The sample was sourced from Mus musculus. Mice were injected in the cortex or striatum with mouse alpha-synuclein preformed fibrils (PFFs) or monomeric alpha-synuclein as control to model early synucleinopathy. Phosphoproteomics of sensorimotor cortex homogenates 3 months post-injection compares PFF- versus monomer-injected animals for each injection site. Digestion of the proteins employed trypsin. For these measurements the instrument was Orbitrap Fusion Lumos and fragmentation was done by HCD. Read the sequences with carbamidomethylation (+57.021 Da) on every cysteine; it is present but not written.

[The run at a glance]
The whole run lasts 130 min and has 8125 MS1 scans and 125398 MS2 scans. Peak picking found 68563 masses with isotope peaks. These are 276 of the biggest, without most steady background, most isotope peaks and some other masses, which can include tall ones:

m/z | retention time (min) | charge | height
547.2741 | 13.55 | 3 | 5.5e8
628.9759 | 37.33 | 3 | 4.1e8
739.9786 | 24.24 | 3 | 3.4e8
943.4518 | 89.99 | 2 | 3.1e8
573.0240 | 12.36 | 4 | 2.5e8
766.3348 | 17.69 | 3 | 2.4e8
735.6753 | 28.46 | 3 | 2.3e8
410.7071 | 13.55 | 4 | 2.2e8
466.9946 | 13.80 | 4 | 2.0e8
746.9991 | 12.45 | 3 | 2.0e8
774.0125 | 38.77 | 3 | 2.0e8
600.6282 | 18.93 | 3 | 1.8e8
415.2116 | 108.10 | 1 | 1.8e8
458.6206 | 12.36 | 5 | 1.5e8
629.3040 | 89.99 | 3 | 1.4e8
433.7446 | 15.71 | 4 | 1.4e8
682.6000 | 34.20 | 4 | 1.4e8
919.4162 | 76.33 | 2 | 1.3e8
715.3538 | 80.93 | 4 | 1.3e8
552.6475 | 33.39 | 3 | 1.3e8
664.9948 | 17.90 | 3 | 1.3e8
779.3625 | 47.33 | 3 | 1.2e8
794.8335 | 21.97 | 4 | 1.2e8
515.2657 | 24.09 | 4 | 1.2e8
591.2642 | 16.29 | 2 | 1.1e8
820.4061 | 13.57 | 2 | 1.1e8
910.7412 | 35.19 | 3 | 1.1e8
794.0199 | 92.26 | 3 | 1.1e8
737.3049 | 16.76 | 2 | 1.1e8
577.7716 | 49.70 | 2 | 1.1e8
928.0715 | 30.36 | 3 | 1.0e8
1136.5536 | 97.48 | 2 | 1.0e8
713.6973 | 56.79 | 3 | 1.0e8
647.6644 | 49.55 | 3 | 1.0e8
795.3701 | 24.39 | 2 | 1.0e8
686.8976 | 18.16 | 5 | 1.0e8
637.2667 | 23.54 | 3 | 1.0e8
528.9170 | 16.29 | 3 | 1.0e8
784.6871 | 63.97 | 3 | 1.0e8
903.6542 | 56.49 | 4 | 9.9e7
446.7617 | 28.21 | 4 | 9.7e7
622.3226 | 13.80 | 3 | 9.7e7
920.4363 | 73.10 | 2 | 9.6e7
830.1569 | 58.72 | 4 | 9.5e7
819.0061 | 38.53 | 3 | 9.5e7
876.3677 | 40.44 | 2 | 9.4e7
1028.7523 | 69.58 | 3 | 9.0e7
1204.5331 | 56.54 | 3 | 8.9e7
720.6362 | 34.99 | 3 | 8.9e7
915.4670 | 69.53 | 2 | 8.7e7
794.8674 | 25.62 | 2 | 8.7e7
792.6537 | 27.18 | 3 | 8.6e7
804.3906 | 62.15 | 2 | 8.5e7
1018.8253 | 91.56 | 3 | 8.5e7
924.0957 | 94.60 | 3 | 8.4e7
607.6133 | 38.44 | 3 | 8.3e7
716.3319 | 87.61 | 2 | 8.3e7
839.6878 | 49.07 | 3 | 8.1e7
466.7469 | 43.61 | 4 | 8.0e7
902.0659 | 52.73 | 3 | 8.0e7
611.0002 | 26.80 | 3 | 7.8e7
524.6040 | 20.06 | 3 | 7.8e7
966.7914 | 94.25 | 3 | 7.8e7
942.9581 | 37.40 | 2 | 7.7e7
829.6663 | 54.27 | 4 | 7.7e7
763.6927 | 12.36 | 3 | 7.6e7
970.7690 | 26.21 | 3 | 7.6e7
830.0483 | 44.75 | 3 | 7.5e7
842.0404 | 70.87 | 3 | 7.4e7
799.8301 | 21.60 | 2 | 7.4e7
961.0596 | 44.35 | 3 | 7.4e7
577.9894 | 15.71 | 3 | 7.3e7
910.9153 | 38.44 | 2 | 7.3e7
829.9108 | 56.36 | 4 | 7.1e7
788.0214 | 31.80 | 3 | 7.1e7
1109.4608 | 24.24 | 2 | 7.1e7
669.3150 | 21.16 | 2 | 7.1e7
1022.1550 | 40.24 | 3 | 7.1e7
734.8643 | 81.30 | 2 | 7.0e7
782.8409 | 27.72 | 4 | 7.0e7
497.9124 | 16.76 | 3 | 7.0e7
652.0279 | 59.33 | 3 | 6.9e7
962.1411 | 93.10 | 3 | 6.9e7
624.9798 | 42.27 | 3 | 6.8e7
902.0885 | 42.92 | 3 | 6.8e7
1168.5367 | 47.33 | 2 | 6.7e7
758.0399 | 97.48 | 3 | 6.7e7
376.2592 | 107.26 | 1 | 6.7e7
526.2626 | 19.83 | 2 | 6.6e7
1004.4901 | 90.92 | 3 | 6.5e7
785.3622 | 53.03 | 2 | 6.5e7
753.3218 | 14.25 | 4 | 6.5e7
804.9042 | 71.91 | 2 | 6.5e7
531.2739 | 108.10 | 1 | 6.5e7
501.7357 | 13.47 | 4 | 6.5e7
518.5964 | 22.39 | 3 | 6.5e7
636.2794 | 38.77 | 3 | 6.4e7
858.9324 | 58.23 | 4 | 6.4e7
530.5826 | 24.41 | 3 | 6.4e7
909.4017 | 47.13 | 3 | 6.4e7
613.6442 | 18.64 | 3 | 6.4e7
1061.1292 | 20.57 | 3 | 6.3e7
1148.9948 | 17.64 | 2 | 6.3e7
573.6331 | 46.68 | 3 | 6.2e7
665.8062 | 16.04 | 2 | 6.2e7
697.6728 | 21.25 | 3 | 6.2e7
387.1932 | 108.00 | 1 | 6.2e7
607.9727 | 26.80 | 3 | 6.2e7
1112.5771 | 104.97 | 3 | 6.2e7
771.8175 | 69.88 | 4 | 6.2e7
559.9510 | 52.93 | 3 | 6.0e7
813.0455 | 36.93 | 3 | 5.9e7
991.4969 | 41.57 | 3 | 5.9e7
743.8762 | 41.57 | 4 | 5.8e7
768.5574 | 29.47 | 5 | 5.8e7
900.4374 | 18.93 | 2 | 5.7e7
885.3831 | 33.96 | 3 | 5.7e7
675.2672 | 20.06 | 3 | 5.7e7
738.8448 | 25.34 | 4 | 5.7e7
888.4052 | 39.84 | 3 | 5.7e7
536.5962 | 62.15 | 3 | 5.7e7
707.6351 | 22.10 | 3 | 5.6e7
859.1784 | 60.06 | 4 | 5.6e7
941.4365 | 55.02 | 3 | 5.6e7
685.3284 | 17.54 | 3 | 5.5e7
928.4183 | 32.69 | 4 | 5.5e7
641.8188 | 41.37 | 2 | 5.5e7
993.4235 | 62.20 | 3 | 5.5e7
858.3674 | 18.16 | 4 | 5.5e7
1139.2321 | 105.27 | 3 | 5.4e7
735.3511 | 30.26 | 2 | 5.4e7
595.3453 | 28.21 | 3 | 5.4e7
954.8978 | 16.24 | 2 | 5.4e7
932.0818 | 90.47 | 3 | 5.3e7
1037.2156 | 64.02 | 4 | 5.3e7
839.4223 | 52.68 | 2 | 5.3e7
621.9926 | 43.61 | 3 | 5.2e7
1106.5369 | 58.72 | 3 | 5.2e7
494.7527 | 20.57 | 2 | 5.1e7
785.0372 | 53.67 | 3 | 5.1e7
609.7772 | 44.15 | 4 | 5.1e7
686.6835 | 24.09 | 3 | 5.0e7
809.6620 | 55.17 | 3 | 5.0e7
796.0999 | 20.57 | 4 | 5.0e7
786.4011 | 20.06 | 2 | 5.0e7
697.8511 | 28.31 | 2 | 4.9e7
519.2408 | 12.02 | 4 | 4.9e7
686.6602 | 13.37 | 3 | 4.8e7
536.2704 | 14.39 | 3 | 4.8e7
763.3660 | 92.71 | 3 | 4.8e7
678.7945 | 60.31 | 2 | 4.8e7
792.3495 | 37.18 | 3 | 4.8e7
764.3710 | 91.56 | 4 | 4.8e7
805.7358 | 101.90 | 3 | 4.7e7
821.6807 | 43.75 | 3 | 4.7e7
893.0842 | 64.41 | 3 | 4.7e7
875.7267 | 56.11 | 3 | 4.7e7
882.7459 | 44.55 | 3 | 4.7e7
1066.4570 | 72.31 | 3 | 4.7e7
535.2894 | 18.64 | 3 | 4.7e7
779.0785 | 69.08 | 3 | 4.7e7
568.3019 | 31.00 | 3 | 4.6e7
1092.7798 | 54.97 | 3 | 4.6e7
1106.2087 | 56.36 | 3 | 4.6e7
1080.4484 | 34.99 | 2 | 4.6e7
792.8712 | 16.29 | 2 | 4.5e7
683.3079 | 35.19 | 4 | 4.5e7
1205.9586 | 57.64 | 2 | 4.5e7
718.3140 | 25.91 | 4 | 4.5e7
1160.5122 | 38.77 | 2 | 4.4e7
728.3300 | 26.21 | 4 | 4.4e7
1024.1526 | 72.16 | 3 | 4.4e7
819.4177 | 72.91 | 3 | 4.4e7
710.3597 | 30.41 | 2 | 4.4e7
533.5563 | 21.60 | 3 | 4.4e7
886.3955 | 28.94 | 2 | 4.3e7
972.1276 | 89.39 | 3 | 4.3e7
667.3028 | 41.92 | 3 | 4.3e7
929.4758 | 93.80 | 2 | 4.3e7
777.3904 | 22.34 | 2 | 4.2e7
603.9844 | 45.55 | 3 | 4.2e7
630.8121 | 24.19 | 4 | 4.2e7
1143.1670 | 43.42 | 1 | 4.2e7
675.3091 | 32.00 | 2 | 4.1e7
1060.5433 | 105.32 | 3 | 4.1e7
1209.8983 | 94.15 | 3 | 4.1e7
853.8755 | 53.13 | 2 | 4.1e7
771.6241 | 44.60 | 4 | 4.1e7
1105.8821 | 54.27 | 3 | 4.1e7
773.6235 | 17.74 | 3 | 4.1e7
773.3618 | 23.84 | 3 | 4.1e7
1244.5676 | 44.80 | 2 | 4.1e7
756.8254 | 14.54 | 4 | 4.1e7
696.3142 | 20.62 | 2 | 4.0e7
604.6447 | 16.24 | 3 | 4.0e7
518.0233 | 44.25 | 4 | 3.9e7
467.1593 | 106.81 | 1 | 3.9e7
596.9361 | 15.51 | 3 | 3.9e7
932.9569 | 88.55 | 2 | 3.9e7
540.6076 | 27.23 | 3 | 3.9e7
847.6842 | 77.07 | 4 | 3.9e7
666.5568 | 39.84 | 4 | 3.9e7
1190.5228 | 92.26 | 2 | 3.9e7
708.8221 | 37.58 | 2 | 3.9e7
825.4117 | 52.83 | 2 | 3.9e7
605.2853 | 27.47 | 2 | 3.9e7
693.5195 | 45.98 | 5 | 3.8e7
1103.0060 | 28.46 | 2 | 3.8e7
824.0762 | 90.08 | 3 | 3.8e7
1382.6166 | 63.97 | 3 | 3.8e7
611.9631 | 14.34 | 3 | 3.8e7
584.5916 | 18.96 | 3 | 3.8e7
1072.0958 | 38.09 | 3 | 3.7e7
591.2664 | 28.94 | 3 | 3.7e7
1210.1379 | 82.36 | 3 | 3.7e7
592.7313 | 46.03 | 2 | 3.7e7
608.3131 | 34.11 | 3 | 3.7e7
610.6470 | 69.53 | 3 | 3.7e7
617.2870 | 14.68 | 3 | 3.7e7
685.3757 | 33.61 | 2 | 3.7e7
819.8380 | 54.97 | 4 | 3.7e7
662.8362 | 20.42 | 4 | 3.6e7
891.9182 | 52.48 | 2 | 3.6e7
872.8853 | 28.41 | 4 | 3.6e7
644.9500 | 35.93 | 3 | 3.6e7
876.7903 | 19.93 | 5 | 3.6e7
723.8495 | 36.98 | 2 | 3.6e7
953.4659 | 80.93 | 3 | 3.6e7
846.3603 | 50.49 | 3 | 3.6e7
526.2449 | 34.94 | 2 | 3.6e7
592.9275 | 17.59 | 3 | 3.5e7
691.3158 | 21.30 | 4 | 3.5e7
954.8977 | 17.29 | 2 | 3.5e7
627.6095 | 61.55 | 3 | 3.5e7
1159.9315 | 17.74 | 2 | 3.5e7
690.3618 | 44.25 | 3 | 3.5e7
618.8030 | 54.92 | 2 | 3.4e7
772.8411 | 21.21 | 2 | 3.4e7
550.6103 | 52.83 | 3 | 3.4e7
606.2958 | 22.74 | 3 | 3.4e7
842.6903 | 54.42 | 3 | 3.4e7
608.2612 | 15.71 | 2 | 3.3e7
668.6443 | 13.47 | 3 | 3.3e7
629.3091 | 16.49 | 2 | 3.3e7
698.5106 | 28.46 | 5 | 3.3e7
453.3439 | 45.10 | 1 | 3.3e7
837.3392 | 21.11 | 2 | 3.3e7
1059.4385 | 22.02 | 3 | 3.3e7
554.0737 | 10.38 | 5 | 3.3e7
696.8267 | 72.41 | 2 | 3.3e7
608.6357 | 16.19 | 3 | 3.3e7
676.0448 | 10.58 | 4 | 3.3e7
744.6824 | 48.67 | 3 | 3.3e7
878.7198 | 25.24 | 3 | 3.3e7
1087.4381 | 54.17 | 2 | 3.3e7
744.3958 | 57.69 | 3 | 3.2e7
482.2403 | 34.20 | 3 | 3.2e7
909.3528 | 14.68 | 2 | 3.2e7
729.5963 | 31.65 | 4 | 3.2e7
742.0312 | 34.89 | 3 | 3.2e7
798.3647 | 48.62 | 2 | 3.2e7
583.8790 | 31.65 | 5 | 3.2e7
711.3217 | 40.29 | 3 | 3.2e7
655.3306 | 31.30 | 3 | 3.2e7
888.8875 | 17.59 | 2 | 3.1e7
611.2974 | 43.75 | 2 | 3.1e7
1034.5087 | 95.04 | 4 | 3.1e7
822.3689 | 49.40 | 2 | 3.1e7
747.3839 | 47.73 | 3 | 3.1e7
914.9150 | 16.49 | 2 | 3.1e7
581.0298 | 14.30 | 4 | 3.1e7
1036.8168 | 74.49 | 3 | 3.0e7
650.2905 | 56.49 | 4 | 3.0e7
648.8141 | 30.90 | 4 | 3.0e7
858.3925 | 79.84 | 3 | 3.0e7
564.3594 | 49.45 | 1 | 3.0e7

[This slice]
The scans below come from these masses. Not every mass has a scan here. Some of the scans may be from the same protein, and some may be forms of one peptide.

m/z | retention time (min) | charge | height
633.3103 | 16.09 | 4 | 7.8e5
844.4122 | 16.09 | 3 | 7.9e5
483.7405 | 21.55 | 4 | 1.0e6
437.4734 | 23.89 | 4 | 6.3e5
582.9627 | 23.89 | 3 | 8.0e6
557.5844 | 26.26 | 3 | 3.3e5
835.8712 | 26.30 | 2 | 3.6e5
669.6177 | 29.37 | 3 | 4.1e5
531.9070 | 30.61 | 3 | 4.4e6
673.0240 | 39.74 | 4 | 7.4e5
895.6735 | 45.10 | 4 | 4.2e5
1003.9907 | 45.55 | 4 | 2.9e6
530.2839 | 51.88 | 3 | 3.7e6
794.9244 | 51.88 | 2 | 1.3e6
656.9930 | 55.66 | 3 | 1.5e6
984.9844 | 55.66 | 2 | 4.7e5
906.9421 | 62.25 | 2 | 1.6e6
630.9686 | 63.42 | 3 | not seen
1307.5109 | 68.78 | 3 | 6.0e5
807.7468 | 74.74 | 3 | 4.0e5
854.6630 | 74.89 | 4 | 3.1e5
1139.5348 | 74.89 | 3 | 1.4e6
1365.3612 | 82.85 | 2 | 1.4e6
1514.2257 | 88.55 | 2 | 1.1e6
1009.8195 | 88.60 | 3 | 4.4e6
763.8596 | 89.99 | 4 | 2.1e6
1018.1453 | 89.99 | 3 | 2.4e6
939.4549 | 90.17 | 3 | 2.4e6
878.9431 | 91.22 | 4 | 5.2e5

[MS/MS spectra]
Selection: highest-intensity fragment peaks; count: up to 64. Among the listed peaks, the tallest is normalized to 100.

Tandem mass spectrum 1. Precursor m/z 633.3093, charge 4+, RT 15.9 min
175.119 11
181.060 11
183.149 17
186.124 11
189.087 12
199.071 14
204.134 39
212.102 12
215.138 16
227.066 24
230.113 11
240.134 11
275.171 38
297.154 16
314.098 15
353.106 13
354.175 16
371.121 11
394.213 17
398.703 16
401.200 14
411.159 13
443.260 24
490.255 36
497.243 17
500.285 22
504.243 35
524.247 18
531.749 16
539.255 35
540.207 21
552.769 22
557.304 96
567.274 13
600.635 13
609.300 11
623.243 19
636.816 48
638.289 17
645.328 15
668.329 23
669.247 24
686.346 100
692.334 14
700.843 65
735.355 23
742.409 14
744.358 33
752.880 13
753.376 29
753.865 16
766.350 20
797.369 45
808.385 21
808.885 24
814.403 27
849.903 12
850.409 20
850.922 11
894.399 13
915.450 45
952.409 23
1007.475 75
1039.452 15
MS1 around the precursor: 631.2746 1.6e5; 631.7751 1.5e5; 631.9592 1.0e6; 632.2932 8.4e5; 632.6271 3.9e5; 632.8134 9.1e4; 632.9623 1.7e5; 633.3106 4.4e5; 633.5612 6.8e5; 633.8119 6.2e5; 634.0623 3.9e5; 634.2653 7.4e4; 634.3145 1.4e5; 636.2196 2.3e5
Potential peptides:
#1 SEGHEEKPLPPAQSQTQEGGPAAGK | firm
From: Microtubule-associated protein 6 (Map6, Q7TSJ2)
Assigned peaks: 186.124 (y2-H2O); 189.087 (a2); 199.071 (b2-H2O); 204.134 (y2); 212.102 (int GGP); 230.113 (int QT); 240.134 (int PAA); 275.171 (y3); 297.154 (int PAQ); 398.703 (y9-H2O^2+); 401.200 (b11^3+); 411.159 (b4); 443.260 (y5); 500.285 (y6); 504.243 (b9^2+); 524.247 (int HEEK); 539.255 (b15^3+); 540.207 (b5); 552.769 (b10^2+); 557.304 (y7); 609.300 (int PPAQSQ); 636.816 (b12^2+); 668.329 (y8-H2O); 669.247 (b6); 686.346 (y8); 692.334 (b13-NH3^2+); 700.843 (b13^2+); 735.355 (b14-H2O^2+); 744.358 (b14^2+); 753.376 (y16-H2O^2+); 753.865 (y16-NH3^2+); 797.369 (y9-NH3); 808.385 (b15^2+); 808.885 (b15^2+ 13C); 814.403 (y9); 849.903 (b16-H2O^2+); 850.409 (b16-H2O^2+ 13C); 894.399 (b8); 915.450 (y10); 1007.475 (b9)

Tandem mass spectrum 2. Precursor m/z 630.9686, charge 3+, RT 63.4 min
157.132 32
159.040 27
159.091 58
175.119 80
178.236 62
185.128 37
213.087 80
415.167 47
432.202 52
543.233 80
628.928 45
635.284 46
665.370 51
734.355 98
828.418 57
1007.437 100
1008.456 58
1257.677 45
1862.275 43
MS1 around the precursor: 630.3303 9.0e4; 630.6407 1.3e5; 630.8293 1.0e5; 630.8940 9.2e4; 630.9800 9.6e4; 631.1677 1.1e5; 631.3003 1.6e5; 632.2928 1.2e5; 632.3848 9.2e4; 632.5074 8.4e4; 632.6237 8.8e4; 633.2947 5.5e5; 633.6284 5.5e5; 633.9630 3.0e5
Potential peptides: unknown

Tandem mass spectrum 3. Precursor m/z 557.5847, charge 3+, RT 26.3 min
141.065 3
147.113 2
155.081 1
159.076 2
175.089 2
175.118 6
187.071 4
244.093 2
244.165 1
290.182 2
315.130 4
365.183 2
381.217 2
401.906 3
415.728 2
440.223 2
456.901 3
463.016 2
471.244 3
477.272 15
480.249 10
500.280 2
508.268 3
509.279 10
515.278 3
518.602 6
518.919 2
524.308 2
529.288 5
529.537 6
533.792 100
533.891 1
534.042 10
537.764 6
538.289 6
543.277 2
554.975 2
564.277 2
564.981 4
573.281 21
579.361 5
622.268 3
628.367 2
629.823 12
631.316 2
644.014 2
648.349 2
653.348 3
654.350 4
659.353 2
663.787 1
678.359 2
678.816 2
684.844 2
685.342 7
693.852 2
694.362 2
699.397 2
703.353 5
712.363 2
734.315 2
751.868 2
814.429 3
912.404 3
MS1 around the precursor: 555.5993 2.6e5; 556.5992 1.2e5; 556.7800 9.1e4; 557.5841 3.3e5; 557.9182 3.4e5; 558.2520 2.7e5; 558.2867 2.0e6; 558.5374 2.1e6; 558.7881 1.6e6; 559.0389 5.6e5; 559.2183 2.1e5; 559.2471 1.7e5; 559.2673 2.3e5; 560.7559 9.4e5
Potential peptides:
#1 ADQLADES(ph)LESTRR | good
From: Synaptosomal-associated protein 25 (Snap25, P60879)
Assigned peaks: 159.076 (a2); 175.118 (y1); 187.071 (b2); 315.130 (b3); 381.217 (y6^2+); 415.728 (y7-H3PO4^2+); 480.249 (y8-H3PO4^2+); 537.764 (y9-H3PO4^2+); 573.281 (y10-H3PO4^2+); 622.268 (y10^2+); 629.823 (y11-H3PO4^2+); 631.316 (y5-NH3); 648.349 (y5); 678.816 (y11^2+); 693.852 (y12-H3PO4^2+); 734.315 (y12-NH3^2+)

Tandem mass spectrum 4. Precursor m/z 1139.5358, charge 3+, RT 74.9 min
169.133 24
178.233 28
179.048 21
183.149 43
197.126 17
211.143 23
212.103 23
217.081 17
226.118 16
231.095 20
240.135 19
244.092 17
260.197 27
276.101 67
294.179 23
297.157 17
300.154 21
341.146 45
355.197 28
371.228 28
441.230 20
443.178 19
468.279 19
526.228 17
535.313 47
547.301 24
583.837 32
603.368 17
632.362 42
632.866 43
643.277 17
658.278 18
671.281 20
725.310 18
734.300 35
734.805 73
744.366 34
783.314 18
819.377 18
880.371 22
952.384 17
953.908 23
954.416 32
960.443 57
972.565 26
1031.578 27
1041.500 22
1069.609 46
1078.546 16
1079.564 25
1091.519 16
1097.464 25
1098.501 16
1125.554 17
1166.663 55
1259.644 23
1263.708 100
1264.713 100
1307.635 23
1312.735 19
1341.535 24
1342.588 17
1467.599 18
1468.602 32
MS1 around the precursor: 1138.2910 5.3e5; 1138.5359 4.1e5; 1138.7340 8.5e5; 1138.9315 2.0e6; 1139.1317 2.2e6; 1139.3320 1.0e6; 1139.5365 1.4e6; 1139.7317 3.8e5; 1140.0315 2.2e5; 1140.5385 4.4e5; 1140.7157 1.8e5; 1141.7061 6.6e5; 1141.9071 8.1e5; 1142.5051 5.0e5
Potential peptides:
#1 FPVREDLS(ph)DVTDEDTGPAQPPPPSKLPGAFR at M+1 | tentative
From: Rab-like protein 6 (Rabl6, Q5U3K5), if the peptide is right
Assigned peaks: 226.118 (int GPA); 297.157 (int PAQ); 535.313 (y10^2+); 547.301 (y5); 583.837 (y11^2+); 632.362 (y12^2+); 632.866 (y12^2+ 13C); 744.366 (b6); 783.314 (b13-H2O^2+); 972.565 (y9); 1041.500 (b9-H3PO4); 1069.609 (y10); 1166.663 (y11); 1263.708 (y12); 1264.713 (y12 13C)

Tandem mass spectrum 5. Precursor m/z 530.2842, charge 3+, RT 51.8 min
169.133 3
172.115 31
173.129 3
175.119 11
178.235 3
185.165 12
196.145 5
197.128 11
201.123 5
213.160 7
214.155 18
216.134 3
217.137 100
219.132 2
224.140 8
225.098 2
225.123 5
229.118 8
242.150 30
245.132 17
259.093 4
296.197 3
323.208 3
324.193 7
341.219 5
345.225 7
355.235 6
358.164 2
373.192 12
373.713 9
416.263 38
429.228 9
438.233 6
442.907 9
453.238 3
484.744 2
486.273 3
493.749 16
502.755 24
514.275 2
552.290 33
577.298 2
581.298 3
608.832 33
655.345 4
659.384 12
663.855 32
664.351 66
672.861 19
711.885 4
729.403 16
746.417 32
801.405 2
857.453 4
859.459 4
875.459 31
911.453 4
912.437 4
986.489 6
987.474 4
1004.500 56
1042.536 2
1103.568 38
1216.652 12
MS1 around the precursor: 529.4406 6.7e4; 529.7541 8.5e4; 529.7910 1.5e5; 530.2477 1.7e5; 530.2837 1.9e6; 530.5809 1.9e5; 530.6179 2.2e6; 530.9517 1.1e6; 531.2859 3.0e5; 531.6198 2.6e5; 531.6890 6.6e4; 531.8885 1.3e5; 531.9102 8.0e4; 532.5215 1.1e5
Potential peptides:
#1 MLQLVEESKDAGIR | firm
From: Synaptosomal-associated protein 25 (Snap25, P60879)
Assigned peaks: 175.119 (y1); 185.165 (int LV-CO); 201.123 (int VE-CO); 213.160 (int LV); 214.155 (int LQ-CO); 216.134 (int SK); 217.137 (a2); 229.118 (int VE); 242.150 (int LQ); 245.132 (b2); 259.093 (int EE); 341.219 (int QLV); 345.225 (y3); 355.235 (int LQL); 358.164 (int VEE); 373.192 (b3); 373.713 (y7^2+); 416.263 (y4); 429.228 (y8-H2O^2+); 438.233 (y8^2+); 486.273 (b4); 493.749 (y9-H2O^2+); 502.755 (y9^2+); 552.290 (y10^2+); 608.832 (y11^2+); 659.384 (y6); 663.855 (y12-H2O^2+); 664.351 (y12-NH3^2+); 672.861 (y12^2+); 729.403 (y13^2+); 746.417 (y7); 857.453 (y8-H2O); 875.459 (y8); 986.489 (y9-H2O); 987.474 (y9-NH3); 1004.500 (y9); 1103.568 (y10); 1216.652 (y11)

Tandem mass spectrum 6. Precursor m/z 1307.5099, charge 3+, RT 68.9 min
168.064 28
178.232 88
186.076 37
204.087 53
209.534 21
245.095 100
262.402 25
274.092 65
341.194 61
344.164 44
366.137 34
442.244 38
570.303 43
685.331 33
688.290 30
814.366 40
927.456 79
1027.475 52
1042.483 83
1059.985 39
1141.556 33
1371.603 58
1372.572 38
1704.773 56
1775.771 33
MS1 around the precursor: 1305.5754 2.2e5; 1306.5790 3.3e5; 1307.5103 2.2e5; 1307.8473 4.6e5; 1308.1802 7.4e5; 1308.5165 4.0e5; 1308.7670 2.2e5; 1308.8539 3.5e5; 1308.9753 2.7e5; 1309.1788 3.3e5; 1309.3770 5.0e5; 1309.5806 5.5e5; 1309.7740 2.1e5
Potential peptides:
#1 GPQQDS(ph)DS(ph)DDGEALGGNPM(ox)VAGFQDDVDIEDQTHGK | good
From: Rab-like protein 6 (Rabl6, Q5U3K5)
Assigned peaks: 341.194 (y3); 344.164 (int PM(ox)V); 442.244 (y4); 570.303 (y5); 685.331 (y6); 814.366 (y7); 927.456 (y8); 1042.483 (y9); 1141.556 (y10); 1371.603 (y12)

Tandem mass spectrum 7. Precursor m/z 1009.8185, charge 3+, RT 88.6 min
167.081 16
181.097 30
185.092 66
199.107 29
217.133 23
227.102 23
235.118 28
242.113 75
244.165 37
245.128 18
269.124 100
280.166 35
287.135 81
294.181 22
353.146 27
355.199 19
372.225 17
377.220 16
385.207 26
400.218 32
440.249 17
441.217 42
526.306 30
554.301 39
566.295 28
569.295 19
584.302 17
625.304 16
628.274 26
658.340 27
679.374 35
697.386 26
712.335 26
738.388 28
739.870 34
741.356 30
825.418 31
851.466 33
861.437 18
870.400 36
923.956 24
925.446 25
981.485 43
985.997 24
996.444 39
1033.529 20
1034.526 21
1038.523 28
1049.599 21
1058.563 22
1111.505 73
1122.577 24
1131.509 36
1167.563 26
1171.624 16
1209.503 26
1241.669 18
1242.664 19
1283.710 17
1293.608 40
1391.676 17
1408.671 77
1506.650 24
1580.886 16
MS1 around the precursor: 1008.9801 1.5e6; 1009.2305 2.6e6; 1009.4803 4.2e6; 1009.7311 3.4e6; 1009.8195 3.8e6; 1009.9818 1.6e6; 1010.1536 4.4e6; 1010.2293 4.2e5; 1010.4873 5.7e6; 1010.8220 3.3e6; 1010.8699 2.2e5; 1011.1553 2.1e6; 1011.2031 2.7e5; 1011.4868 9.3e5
Potential peptides:
#1 GTQLPTVSPSPPVM(ox)IPTVPHTEYIEGS(ph)P | good
From: Microtubule-associated protein 6 (Map6, Q7TSJ2)
Assigned peaks: 185.092 (y2-H3PO4); 242.113 (y3-H3PO4); 269.124 (b3-H2O); 287.135 (b3); 294.181 (int PPV); 372.225 (a4); 385.207 (int PTVS); 400.218 (b4); 440.249 (int TQLP); 441.217 (int PPVM(ox)); 554.301 (int PPVM(ox)I); 569.295 (int PTVSPS); 625.304 (int PSPPVM(ox)); 628.274 (int PHTEY); 679.374 (b7-H2O); 697.386 (b7); 741.356 (int PHTEYI); 981.485 (y18-H3PO4^2+); 1111.505 (y10-H3PO4); 1391.676 (b14-NH3); 1408.671 (y13-H3PO4); 1506.650 (y13)

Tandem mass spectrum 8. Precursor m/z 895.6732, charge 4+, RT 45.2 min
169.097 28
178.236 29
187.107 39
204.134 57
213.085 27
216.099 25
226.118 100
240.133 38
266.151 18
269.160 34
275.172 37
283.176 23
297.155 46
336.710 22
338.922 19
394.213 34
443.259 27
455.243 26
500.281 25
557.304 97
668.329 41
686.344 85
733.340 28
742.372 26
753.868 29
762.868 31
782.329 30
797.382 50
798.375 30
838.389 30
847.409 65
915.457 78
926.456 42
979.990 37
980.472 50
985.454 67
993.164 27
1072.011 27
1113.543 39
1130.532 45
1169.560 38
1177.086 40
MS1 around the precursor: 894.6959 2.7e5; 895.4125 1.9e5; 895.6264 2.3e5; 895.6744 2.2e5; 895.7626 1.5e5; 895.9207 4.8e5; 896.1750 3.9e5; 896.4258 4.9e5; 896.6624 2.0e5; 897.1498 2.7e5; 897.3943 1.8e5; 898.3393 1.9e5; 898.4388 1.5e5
Compared with scan 1, this peptide measures about 1049.46 Da heavier. The peaks in common include scan 1's y2, y3, y5, y6, y7, y8 and y10.
Potential peptides:
#1 AGPAWMVTRS(ph)EGHEEKPLPPAQSQTQEGGPAAGK | tentative
#2 AGPAWMVT(ph)RSEGHEEKPLPPAQSQTQEGGPAAGK | speculative
From: Microtubule-associated protein 6 (Map6, Q7TSJ2)
Assigned peaks (first sequence): 169.097 (int PA); 187.107 (y2-NH3); 204.134 (y2); 216.099 (int QS); 226.118 (b3); 240.133 (int PAA); 266.151 (int PPA); 269.160 (a4); 275.172 (y3); 297.155 (b4); 443.259 (y5); 500.281 (y6); 557.304 (y7); 668.329 (y8-H2O); 686.344 (y8); 753.868 (y16-NH3^2+); 797.382 (y9-NH3); 915.457 (y10); 979.990 (b18-H3PO4^2+); 1130.532 (y12)

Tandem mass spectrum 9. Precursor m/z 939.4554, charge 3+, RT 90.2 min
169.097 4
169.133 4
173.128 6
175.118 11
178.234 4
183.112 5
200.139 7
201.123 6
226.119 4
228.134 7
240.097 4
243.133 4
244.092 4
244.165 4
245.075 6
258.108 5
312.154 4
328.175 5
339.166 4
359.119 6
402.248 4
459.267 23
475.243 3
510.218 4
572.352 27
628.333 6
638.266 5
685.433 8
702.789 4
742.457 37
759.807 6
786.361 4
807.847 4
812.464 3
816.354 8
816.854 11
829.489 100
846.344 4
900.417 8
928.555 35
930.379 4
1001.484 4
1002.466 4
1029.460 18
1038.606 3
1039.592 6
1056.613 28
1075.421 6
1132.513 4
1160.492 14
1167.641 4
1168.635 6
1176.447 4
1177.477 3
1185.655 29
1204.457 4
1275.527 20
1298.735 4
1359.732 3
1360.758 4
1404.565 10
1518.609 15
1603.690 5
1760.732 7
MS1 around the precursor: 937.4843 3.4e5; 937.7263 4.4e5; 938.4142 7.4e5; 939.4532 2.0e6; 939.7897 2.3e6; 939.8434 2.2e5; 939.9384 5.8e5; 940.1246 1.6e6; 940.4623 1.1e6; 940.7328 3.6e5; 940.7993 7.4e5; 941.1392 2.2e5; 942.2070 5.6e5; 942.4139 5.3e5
Potential peptides:
#1 VTNDARENEMDENLEQVSGIIGNLR | firm
From: Synaptosomal-associated protein 25 (Snap25, P60879)
Assigned peaks: 173.128 (a2); 175.118 (y1); 183.112 (b2-H2O); 200.139 (int NL-CO); 201.123 (b2); 228.134 (int NL); 240.097 (int EQ-H2O); 243.133 (int LE); 244.092 (int EN); 245.075 (int DE); 258.108 (int EQ); 359.119 (int DEN); 402.248 (y3); 459.267 (y4); 572.352 (y5); 638.266 (b11^2+); 685.433 (y6); 702.789 (b12^2+); 742.457 (y7); 759.807 (b13^2+); 786.361 (b7); 807.847 (b14-NH3^2+); 812.464 (y8-NH3); 816.354 (b14^2+); 816.854 (b14^2+ 13C); 829.489 (y8); 900.417 (b8); 928.555 (y9); 1029.460 (b9); 1038.606 (y10-H2O); 1039.592 (y10-NH3); 1056.613 (y10); 1160.492 (b10); 1167.641 (y11-H2O); 1168.635 (y11-NH3); 1185.655 (y11); 1275.527 (b11); 1298.735 (y12); 1404.565 (b12); 1518.609 (b13); 1760.732 (b15)

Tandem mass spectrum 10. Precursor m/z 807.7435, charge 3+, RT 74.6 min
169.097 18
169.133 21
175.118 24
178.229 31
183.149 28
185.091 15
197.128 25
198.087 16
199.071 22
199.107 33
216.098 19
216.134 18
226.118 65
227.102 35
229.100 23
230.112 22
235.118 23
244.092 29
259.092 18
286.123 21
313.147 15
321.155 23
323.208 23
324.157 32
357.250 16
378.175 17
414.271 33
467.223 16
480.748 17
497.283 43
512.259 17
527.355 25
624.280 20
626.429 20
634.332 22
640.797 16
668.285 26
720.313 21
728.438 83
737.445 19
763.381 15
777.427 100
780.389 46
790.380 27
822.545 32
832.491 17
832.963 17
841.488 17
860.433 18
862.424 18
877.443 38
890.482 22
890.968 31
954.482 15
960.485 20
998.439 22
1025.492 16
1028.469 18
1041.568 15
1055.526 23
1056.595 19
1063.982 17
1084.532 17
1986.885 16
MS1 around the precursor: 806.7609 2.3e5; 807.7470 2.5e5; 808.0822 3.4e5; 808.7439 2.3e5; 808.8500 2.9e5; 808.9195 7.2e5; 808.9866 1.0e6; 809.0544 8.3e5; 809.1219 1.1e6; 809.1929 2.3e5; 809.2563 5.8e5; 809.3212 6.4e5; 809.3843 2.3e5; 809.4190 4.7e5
Potential peptides:
#1 DQGPMLPEPPKNQS(ph)PVVLGPIK | good
From: Microtubule-associated protein 6 (Map6, Q7TSJ2)
Assigned peaks: 216.098 (a2); 244.092 (b2); 286.123 (int GPM); 323.208 (int PPK); 324.157 (int PEP); 357.250 (y3); 414.271 (y4); 527.355 (y5); 624.280 (b6-H2O); 626.429 (y6); 728.438 (y14-H3PO4^2+); 777.427 (y14^2+); 822.545 (y8); 841.488 (y16-H3PO4^2+); 890.482 (y16^2+)

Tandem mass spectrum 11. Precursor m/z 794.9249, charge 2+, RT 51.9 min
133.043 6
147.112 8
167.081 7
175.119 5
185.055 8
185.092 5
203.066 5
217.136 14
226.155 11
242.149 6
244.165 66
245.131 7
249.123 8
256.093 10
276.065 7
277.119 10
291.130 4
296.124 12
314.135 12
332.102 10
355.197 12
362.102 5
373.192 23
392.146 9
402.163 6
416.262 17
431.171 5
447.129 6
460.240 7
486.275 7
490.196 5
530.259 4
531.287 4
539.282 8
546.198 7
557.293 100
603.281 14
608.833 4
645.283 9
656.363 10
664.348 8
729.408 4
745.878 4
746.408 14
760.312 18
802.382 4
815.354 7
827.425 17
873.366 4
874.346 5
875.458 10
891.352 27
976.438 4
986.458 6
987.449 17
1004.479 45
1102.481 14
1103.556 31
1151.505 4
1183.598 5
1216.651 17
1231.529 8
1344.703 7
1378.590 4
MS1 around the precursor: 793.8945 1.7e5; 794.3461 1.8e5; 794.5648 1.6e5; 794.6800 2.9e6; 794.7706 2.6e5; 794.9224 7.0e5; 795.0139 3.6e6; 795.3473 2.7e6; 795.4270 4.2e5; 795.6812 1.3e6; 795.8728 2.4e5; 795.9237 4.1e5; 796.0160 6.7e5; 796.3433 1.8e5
The same neutral mass as scan 5, in a different charge state and at about the same time. Shared peaks include scan 5's y1, y4, y7, y8, y10, y11, y11^2+ and y13^2+.
Potential peptides:
#1 MLQLVEESKDAGIR | firm
From: Synaptosomal-associated protein 25 (Snap25, P60879)
Assigned peaks: 175.119 (y1); 217.136 (a2); 242.149 (int AGI); 245.131 (b2); 373.192 (b3); 416.262 (y4); 486.275 (b4); 531.287 (y5); 608.833 (y11^2+); 664.348 (y12-NH3^2+); 729.408 (y13^2+); 746.408 (y7); 875.458 (y8); 1103.556 (y10); 1216.651 (y11); 1344.703 (y12)
Looks chimeric with: DSAQKDDMIFEDCGNVPSEPK/3 at m/z 794.68, with 147.112 (y1); 203.066 (b2); 244.165 (y2); 402.163 (b4); 460.240 (y4); 530.259 (b5); 557.293 (y5); 645.283 (b6); 656.363 (y6); 760.312 (b7); 827.425 (y8); 891.352 (b8); 987.449 (y9); 1102.481 (y10); 1151.505 (b10); 1231.529 (y11); 1378.590 (y12)

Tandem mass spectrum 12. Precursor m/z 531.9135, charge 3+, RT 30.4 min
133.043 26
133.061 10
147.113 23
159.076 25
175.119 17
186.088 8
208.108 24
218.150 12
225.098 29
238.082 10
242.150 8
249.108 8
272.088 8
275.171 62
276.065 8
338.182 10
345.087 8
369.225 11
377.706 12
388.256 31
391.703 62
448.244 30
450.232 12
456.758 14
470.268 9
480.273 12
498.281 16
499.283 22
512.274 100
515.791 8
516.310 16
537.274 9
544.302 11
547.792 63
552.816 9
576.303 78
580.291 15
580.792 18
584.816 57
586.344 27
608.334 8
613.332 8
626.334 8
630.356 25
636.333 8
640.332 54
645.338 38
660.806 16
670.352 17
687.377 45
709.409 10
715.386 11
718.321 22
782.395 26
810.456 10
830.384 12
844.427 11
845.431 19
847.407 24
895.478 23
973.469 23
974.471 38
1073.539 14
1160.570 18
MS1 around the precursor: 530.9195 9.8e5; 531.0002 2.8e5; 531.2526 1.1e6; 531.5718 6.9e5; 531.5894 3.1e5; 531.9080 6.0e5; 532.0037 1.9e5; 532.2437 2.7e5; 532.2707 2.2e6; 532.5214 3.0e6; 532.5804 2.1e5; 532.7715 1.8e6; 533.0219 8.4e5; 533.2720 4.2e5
Potential peptides: no reliable match

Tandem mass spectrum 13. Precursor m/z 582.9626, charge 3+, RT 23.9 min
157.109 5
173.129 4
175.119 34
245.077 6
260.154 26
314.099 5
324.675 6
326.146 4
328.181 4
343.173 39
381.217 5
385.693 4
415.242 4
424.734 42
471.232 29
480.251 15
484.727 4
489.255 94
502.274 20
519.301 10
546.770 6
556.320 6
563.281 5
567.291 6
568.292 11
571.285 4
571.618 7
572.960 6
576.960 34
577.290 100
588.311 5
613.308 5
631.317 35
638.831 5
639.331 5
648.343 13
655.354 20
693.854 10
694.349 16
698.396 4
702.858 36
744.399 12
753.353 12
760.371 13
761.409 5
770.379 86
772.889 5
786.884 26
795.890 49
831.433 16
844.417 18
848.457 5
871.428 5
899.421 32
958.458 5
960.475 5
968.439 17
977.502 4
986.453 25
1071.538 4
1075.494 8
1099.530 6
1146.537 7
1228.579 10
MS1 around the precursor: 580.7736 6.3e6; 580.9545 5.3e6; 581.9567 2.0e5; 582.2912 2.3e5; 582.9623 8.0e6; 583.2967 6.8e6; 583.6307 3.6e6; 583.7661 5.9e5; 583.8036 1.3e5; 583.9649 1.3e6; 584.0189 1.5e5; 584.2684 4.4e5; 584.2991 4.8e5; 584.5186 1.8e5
Compared with scan 3, the neutral mass is about 76.13 Da heavier. The peaks in common include that scan's y1, y5 and y6^2+.
Potential peptides:
#1 RADQLADESLESTRR | firm
From: Synaptosomal-associated protein 25 (Snap25, P60879)
Assigned peaks: 157.109 (y1-H2O); 175.119 (y1); 245.077 (int DE); 260.154 (y4^2+); 324.675 (y5^2+); 326.146 (b3-NH3); 328.181 (b6^2+); 343.173 (b3); 381.217 (y6^2+); 385.693 (b7^2+); 415.242 (y3-NH3); 424.734 (y7^2+); 471.232 (b4); 480.251 (y8-H2O^2+); 484.727 (b9-H2O^2+); 489.255 (y8^2+); 502.274 (y4-NH3); 519.301 (y4); 546.770 (y9^2+); 567.291 (b5-NH3); 576.960 (precursor-H2O^3+); 577.290 (precursor-NH3^3+); 631.317 (y5-NH3); 638.831 (y11^2+); 639.331 (y11^2+ 13C); 648.343 (y5); 655.354 (b6); 693.854 (y12-H2O^2+); 694.349 (y12-NH3^2+); 702.858 (y12^2+); 744.399 (y6-NH3); 753.353 (b7-NH3); 760.371 (y13^2+); 770.379 (b7); 786.884 (b14^2+); 795.890 (y14^2+); 831.433 (y7-NH3); 848.457 (y7); 871.428 (a8); 899.421 (b8); 958.458 (a9); 960.475 (y8-NH3); 968.439 (b9-H2O); 977.502 (y8); 986.453 (b9); 1071.538 (a10); 1075.494 (y9-NH3); 1099.530 (b10); 1146.537 (y10-NH3); 1228.579 (b11)

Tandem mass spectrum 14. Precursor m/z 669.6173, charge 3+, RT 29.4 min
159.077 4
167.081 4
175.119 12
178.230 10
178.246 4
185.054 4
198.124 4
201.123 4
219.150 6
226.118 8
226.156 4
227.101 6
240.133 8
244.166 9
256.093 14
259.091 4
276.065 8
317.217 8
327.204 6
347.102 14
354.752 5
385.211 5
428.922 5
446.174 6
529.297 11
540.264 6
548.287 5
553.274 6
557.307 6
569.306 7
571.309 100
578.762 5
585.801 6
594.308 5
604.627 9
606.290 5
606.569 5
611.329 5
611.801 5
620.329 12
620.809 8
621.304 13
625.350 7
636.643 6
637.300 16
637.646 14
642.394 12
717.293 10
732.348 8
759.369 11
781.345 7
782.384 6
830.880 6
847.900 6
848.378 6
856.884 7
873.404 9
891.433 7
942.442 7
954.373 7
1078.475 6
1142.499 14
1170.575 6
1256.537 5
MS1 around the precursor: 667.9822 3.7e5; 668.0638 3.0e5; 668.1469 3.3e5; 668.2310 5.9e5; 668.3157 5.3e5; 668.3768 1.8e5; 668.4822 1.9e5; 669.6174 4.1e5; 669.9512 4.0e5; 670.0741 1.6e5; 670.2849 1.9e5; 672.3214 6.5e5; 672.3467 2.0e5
Potential peptides:
#1 DCAVKPCHS(ph)DEVPDGIK | good
From: ERO1-like protein alpha (Ero1a, Q8R180)
Assigned peaks: 276.065 (b2); 317.217 (y3); 347.102 (b3); 446.174 (b4); 529.297 (y5); 611.329 (y6-NH3); 717.293 (y12^2+); 732.348 (y13-H3PO4^2+); 781.345 (y13^2+); 830.880 (y14^2+)

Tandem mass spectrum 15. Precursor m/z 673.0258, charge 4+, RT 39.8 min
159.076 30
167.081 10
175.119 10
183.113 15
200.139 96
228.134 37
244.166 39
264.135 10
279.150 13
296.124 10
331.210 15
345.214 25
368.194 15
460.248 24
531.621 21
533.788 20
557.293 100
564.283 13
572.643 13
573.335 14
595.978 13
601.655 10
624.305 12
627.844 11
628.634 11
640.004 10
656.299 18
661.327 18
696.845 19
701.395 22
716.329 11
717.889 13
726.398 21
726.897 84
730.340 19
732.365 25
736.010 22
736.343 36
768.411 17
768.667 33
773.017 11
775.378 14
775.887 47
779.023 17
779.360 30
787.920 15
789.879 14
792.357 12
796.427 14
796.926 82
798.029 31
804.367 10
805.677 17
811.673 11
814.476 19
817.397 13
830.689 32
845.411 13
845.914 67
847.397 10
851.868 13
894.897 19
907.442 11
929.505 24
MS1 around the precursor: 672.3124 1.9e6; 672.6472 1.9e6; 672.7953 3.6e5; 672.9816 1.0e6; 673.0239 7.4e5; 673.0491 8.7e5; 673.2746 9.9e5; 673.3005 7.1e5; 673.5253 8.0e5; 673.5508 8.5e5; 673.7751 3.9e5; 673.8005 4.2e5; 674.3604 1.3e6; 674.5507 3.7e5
Potential peptides:
#1 TGES(ph)ARSEDDAAS(ph)GEHDIQIEGVR | tentative
#2 TGESARS(ph)EDDAAS(ph)GEHDIQIEGVR | speculative
From: Synaptic vesicle 2-related protein (Svop, Q8BFT9)
Assigned peaks (first sequence): 159.076 (b2); 175.119 (y1); 331.210 (y3); 460.248 (y4); 533.788 (y9^2+); 573.335 (y5); 661.327 (y12-H3PO4^2+); 696.845 (y13-H3PO4^2+); 701.395 (y6); 732.365 (y14-H3PO4^2+); 789.879 (y15-H3PO4^2+); 814.476 (y7); 847.397 (y16-H3PO4^2+); 929.505 (y8)

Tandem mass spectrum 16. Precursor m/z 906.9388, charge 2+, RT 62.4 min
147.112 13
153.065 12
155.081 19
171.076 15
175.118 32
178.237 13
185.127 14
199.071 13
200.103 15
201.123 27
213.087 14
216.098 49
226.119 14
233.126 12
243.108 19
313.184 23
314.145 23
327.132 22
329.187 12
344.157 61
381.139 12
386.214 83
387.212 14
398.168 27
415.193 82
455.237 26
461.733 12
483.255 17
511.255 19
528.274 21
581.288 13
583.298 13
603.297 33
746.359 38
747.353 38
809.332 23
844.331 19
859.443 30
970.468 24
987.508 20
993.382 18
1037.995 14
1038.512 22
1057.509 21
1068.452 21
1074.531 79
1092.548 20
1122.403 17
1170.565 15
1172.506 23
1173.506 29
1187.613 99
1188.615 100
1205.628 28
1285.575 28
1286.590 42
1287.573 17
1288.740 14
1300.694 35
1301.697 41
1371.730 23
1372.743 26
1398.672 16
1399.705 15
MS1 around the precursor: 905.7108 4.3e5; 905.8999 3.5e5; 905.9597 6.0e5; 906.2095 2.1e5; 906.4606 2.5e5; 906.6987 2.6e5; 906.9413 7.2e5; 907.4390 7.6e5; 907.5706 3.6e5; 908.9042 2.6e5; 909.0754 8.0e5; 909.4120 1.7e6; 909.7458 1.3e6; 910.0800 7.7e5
Potential peptides:
#1 TNQAILSQLYQS(ph)PNR | firm
From: ELAV-like protein 2 (Elavl2, Q60899)
Assigned peaks: 175.118 (y1); 185.127 (int AI); 199.071 (b2-NH3); 200.103 (int QA); 201.123 (int LS); 216.098 (b2); 243.108 (int NQ); 313.184 (int QAI); 314.145 (int NQA); 327.132 (b3-NH3); 344.157 (b3); 386.214 (y3); 398.168 (b4-NH3); 415.193 (b4); 455.237 (y4-H3PO4); 511.255 (b5-NH3); 528.274 (b5); 583.298 (y5-H3PO4); 746.359 (y6-H3PO4); 844.331 (y6); 859.443 (y7-H3PO4); 987.508 (y8-H3PO4); 1068.452 (y8-NH3); 1074.531 (y9-H3PO4); 1172.506 (y9); 1173.506 (y9 13C); 1187.613 (y10-H3PO4); 1188.615 (y10-H3PO4 13C); 1285.575 (y10); 1300.694 (y11-H3PO4); 1301.697 (y11-H3PO4 13C); 1371.730 (y12-H3PO4); 1372.743 (y12-H3PO4 13C); 1398.672 (y11)

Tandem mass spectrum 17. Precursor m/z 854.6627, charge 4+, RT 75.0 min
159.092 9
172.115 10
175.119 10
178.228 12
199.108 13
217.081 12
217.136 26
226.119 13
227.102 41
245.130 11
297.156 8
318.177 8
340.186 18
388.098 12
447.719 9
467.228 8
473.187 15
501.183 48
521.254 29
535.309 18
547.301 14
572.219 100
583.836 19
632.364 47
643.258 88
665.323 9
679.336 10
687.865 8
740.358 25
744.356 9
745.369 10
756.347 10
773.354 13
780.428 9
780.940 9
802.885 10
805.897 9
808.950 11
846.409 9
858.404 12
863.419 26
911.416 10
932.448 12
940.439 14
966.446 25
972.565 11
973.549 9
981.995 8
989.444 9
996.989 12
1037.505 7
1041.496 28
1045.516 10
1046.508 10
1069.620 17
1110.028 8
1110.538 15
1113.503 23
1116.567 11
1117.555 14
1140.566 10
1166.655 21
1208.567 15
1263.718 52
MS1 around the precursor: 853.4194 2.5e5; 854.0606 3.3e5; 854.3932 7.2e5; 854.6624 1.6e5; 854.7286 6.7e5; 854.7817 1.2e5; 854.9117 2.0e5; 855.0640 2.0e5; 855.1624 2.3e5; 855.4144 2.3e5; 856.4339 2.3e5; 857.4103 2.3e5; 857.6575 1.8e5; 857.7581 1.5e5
Potential peptides:
#1 FPVREDLS(ph)DVTDEDTGPAQPPPPSKLPGAFR | good
From: Rab-like protein 6 (Rabl6, Q5U3K5)
Assigned peaks: 175.119 (y1); 217.136 (a2); 226.119 (int GPA); 245.130 (b2); 297.156 (int PAQ); 521.254 (b9-H3PO4^2+); 535.309 (y10^2+); 547.301 (y5); 583.836 (y11^2+); 632.364 (y12^2+); 744.356 (b6); 780.428 (y15^2+); 808.950 (y16^2+); 972.565 (y9); 1041.496 (b9-H3PO4); 1069.620 (y10); 1140.566 (b10-H3PO4); 1166.655 (y11); 1263.718 (y12)

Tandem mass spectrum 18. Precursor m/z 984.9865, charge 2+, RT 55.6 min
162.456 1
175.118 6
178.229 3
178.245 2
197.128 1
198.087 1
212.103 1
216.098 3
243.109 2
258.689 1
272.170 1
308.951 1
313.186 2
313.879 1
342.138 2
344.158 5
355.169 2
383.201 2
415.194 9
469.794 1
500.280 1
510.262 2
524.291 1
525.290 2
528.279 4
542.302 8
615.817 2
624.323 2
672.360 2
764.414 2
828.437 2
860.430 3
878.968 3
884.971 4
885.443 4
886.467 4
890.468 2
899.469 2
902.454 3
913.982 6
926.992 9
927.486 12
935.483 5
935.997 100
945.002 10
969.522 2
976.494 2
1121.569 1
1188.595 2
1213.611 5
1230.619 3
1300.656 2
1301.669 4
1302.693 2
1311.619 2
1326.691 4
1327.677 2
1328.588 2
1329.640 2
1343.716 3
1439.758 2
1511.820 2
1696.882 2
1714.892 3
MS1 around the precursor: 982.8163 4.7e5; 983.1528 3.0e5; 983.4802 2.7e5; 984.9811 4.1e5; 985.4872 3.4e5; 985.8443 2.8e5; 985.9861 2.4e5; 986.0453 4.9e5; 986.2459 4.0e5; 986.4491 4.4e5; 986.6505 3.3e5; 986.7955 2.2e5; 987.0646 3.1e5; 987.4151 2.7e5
Compared with scan 16, the neutral mass is about 156.10 Da heavier. The peaks in common include that scan's b2, b3, b4, b5 and y1. Moved by the same mass: that scan's y9 to 1328.588 (y10 here).
Potential peptides:
#1 TNQAILSQLYQS(ph)PNRR | good
From: ELAV-like protein 2 (Elavl2, Q60899)
Assigned peaks: 175.118 (y1); 198.087 (b2-H2O); 212.103 (int PN); 216.098 (b2); 243.109 (int NQ); 313.186 (int QAI); 344.158 (b3); 415.194 (b4); 500.280 (a5); 510.262 (b5-H2O); 525.290 (y4-NH3); 528.279 (b5); 615.817 (y10-H3PO4^2+); 624.323 (b6-NH3); 672.360 (y11-H3PO4^2+); 764.414 (y13-H3PO4^2+); 828.437 (y14-H3PO4^2+); 902.454 (y7-H3PO4); 935.997 (precursor-H3PO4^2+); 969.522 (b9); 1230.619 (y10-H3PO4); 1328.588 (y10); 1343.716 (y11-H3PO4); 1696.882 (b15-H3PO4)

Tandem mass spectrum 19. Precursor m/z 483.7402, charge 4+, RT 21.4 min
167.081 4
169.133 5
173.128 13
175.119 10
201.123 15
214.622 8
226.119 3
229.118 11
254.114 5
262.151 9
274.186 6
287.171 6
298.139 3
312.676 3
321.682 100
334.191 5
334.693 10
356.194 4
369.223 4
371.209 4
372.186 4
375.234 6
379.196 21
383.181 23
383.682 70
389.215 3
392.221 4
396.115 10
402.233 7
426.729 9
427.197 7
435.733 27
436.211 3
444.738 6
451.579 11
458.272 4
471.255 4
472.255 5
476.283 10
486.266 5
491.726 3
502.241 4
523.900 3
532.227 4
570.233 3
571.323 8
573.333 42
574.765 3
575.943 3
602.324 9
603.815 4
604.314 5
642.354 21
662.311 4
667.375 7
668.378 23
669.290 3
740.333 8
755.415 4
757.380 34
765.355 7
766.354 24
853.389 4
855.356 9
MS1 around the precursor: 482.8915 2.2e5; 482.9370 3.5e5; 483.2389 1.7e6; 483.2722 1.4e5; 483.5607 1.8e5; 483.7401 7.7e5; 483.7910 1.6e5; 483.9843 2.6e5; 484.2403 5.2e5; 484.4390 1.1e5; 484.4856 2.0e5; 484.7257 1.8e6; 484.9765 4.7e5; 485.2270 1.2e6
Potential peptides: unidentified

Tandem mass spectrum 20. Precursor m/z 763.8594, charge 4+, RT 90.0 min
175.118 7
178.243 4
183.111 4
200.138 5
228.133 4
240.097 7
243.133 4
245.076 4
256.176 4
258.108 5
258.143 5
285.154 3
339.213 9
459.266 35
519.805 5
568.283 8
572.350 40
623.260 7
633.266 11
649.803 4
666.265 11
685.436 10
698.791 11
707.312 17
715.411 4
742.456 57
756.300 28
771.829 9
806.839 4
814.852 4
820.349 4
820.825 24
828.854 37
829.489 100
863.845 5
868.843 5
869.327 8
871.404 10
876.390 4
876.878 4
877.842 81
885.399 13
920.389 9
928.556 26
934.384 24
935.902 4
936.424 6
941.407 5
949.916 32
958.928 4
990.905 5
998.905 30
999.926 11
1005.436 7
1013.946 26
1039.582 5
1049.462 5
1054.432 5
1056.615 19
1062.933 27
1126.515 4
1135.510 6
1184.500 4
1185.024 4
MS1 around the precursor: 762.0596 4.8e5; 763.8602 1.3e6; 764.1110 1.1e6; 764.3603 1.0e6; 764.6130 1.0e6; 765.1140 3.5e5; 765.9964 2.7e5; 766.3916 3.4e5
Compared with scan 9, this peptide measures about 236.06 Da heavier. The peaks in common include scan 9's y1, y4, y5, y6, y7, y8, y9 and y10. Shifted by that mass, divided by the ion's charge: that scan's b11^2+ to 756.300 (b12^2+ here), b12^2+ to 820.825 (b13^2+ here), b13^2+ to 877.842 (b14^2+ here), b14^2+ to 934.384 (b15^2+ here).
Potential peptides:
#1 RVT(ph)NDARENEMDENLEQVSGIIGNLR | firm
From: Synaptosomal-associated protein 25 (Snap25, P60879)
Assigned peaks: 175.118 (y1); 200.138 (int NL-CO); 228.133 (int NL); 240.097 (int EQ-H2O); 243.133 (int LE); 245.076 (int DE); 256.176 (b2); 258.108 (int EQ); 258.143 (int SGI); 285.154 (int IGN); 339.213 (b3-H3PO4); 459.266 (y4); 519.805 (y10-H2O^2+); 568.283 (b5-H3PO4); 572.350 (y5); 623.260 (b15^3+); 633.266 (b10^2+); 649.803 (b11-H3PO4^2+); 666.265 (b5); 685.436 (y6); 698.791 (b11^2+); 707.312 (b12-H3PO4^2+); 742.456 (y7); 756.300 (b12^2+); 771.829 (b13-H3PO4^2+); 820.825 (b13^2+); 828.854 (b14-H3PO4^2+); 829.489 (y8); 868.843 (b14-H2O^2+); 869.327 (b14-NH3^2+); 877.842 (b14^2+); 885.399 (b15-H3PO4^2+); 928.556 (y9); 934.384 (b15^2+); 949.916 (b16-H3PO4^2+); 998.905 (b16^2+); 1013.946 (b17-H3PO4^2+); 1039.582 (y10-NH3); 1054.432 (b17-NH3^2+); 1056.615 (y10); 1062.933 (b17^2+); 1135.510 (b20-H3PO4^2+); 1184.500 (b20^2+)

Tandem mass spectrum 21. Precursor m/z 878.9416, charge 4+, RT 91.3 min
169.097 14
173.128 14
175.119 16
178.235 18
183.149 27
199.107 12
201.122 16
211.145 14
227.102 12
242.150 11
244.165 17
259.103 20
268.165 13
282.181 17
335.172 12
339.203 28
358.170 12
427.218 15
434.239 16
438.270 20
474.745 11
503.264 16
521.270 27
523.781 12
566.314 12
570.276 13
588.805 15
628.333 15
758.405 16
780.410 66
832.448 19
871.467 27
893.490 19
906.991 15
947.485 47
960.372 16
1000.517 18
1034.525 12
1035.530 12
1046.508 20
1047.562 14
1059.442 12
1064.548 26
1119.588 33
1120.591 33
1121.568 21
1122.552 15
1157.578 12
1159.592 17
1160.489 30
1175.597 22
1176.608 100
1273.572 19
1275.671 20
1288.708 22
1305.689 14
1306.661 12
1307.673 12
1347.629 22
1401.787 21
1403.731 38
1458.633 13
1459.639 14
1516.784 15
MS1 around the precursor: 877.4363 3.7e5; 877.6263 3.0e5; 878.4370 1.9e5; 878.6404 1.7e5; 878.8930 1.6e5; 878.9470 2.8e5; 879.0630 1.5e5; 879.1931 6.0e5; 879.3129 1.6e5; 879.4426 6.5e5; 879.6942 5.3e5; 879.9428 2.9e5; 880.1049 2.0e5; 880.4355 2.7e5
Potential peptides:
#1 VS(ph)PPASPTLDVELGAGEAPLQGAVGPELPLGGSHGR | fair
#2 VSPPAS(ph)PTLDVELGAGEAPLQGAVGPELPLGGSHGR | speculative
From: E3 ubiquitin-protein ligase SH3RF1 (Sh3rf1, Q69ZI1)
Assigned peaks (first sequence): 169.097 (b2-H3PO4); 175.119 (y1); 183.149 (int PL-CO); 199.107 (int PT); 211.145 (int PL); 227.102 (int PE); 242.150 (int LQ); 268.165 (int PLG); 282.181 (int APL); 339.203 (int PLQ); 427.218 (int PTLD); 434.239 (b5-H3PO4); 503.264 (y10-NH3^2+); 521.270 (b6-H3PO4); 570.276 (y6); 588.805 (y12^2+); 780.410 (y8); 832.448 (b9-H3PO4); 871.467 (y18^2+); 893.490 (y9); 906.991 (y19^2+); 947.485 (b10-H3PO4); 1035.530 (y22^2+); 1119.588 (y11); 1120.591 (y24^2+); 1159.592 (y12-NH3); 1175.597 (b12-H3PO4); 1176.608 (y12); 1273.572 (b12); 1275.671 (y13); 1403.731 (y15)

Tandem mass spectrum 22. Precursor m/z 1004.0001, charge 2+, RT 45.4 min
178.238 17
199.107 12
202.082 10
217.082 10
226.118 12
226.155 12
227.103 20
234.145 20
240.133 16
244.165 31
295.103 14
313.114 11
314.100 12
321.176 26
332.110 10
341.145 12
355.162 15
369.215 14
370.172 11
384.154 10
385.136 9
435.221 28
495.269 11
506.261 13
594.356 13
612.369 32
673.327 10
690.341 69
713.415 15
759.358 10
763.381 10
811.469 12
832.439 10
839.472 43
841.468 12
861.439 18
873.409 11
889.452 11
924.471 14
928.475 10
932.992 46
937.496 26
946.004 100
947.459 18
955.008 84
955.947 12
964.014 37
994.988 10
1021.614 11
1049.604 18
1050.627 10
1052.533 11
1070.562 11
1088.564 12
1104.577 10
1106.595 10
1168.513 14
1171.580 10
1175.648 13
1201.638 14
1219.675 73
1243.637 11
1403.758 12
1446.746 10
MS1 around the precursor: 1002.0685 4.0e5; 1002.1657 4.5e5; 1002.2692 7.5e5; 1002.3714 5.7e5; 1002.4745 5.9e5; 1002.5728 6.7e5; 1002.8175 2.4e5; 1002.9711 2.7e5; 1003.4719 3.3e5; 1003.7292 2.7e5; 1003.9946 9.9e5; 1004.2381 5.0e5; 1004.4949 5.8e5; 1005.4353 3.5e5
Potential peptides:
#1 LGGPSASLRPLTS(ph)PSANSSK | good
From: Tether containing UBX domain for GLUT4 (Aspscr1, Q8VBT9)
Assigned peaks: 234.145 (y2); 321.176 (y3); 370.172 (int PSAN); 435.221 (y4); 506.261 (y5); 673.327 (y7-NH3); 690.341 (y7); 759.358 (y8-H3PO4); 839.472 (b9); 947.459 (y19^2+); 955.008 (precursor-H3PO4^2+); 994.988 (precursor-H2O^2+); 1021.614 (a11); 1049.604 (b11); 1070.562 (y11-H3PO4); 1168.513 (y11); 1219.675 (b13-H3PO4); 1403.758 (b15-H3PO4)

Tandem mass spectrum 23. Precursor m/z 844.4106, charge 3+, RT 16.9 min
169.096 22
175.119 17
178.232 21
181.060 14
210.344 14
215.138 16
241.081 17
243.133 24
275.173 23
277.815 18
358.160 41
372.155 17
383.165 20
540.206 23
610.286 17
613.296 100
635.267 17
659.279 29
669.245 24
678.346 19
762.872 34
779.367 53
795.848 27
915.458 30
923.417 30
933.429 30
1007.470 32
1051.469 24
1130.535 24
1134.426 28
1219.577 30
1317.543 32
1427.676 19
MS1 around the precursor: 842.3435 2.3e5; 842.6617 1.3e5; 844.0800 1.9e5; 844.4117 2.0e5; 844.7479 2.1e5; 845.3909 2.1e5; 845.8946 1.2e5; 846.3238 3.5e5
Potential peptides:
#1 SEGHEEKPLPPAQSQTQEGGPAAGK at M+1 | tentative
#2 SEGHEEKPLPPAQ(deam)SQTQEGGPAAGK | speculative
From: Microtubule-associated protein 6 (Map6, Q7TSJ2)
Assigned peaks (first sequence): 275.173 (y3); 540.206 (b5); 669.245 (b6); 915.458 (y10); 1007.470 (b9); 1130.535 (y12)

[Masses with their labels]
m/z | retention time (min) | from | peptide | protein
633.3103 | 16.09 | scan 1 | SEGHEEKPLPPAQSQTQEGGPAAGK | Map6
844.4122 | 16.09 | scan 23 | SEGHEEKPLPPAQSQTQEGGPAAGK at M+1 (uncertain) | Map6
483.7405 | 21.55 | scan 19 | not assigned | -
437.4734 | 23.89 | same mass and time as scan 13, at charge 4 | RADQLADESLESTRR | Snap25
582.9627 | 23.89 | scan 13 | RADQLADESLESTRR | Snap25
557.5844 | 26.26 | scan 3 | ADQLADES(ph)LESTRR | Snap25
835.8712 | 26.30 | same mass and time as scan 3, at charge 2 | ADQLADES(ph)LESTRR | Snap25
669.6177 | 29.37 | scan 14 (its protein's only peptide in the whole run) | DCAVKPCHS(ph)DEVPDGIK | Ero1a (rests on one peptide)
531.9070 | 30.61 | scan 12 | not assigned | -
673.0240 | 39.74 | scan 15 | TGES(ph)ARSEDDAAS(ph)GEHDIQIEGVR (site uncertain) | Svop
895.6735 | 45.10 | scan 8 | AGPAWMVTRS(ph)EGHEEKPLPPAQSQTQEGGPAAGK (site uncertain) | Map6
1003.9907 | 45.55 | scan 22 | LGGPSASLRPLTS(ph)PSANSSK | Aspscr1
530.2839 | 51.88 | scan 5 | MLQLVEESKDAGIR | Snap25
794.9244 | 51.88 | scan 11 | MLQLVEESKDAGIR | Snap25
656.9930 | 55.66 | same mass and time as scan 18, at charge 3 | TNQAILSQLYQS(ph)PNRR | Elavl2
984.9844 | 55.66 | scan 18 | TNQAILSQLYQS(ph)PNRR | Elavl2
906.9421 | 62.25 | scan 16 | TNQAILSQLYQS(ph)PNR | Elavl2
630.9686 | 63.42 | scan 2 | not assigned | -
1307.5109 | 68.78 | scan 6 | GPQQDS(ph)DS(ph)DDGEALGGNPM(ox)VAGFQDDVDIEDQTHGK | Rabl6
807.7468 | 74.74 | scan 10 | DQGPMLPEPPKNQS(ph)PVVLGPIK | Map6
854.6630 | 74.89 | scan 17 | FPVREDLS(ph)DVTDEDTGPAQPPPPSKLPGAFR | Rabl6
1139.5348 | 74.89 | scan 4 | FPVREDLS(ph)DVTDEDTGPAQPPPPSKLPGAFR at M+1 (uncertain) | Rabl6, if the peptide is right
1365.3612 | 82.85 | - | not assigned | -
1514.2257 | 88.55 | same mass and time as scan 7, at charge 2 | GTQLPTVSPSPPVM(ox)IPTVPHTEYIEGS(ph)P | Map6
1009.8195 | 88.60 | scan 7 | GTQLPTVSPSPPVM(ox)IPTVPHTEYIEGS(ph)P | Map6
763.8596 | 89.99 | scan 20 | RVT(ph)NDARENEMDENLEQVSGIIGNLR | Snap25
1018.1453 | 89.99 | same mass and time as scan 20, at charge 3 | RVT(ph)NDARENEMDENLEQVSGIIGNLR | Snap25
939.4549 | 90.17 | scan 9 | VTNDARENEMDENLEQVSGIIGNLR | Snap25
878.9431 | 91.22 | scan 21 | VS(ph)PPASPTLDVELGAGEAPLQGAVGPELPLGGSHGR (site uncertain) | Sh3rf1

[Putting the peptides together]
- Scans 1, 7, 8, 10 and 23: 4 peptides of Microtubule-associated protein 6 (Map6, Q7TSJ2). These scans cover residues 285-318, 819-840 and 879-906 of its 906 residues.
- Scans 3, 5, 9, 11, 13 and 20: 5 peptides of Synaptosomal-associated protein 25 (Snap25, P60879). These scans cover residues 17-45 and 136-161 of its 206 residues.
- Scans 6 and 17: 2 peptides of Rab-like protein 6 (Rabl6, Q5U3K5). These scans cover residues 431-466 and 587-617 of its 725 residues. Scan 4 may belong here too.
- Scans 16 and 18: 2 peptides of ELAV-like protein 2 (Elavl2, Q60899). These scans cover residues 210-225 of its 360 residues.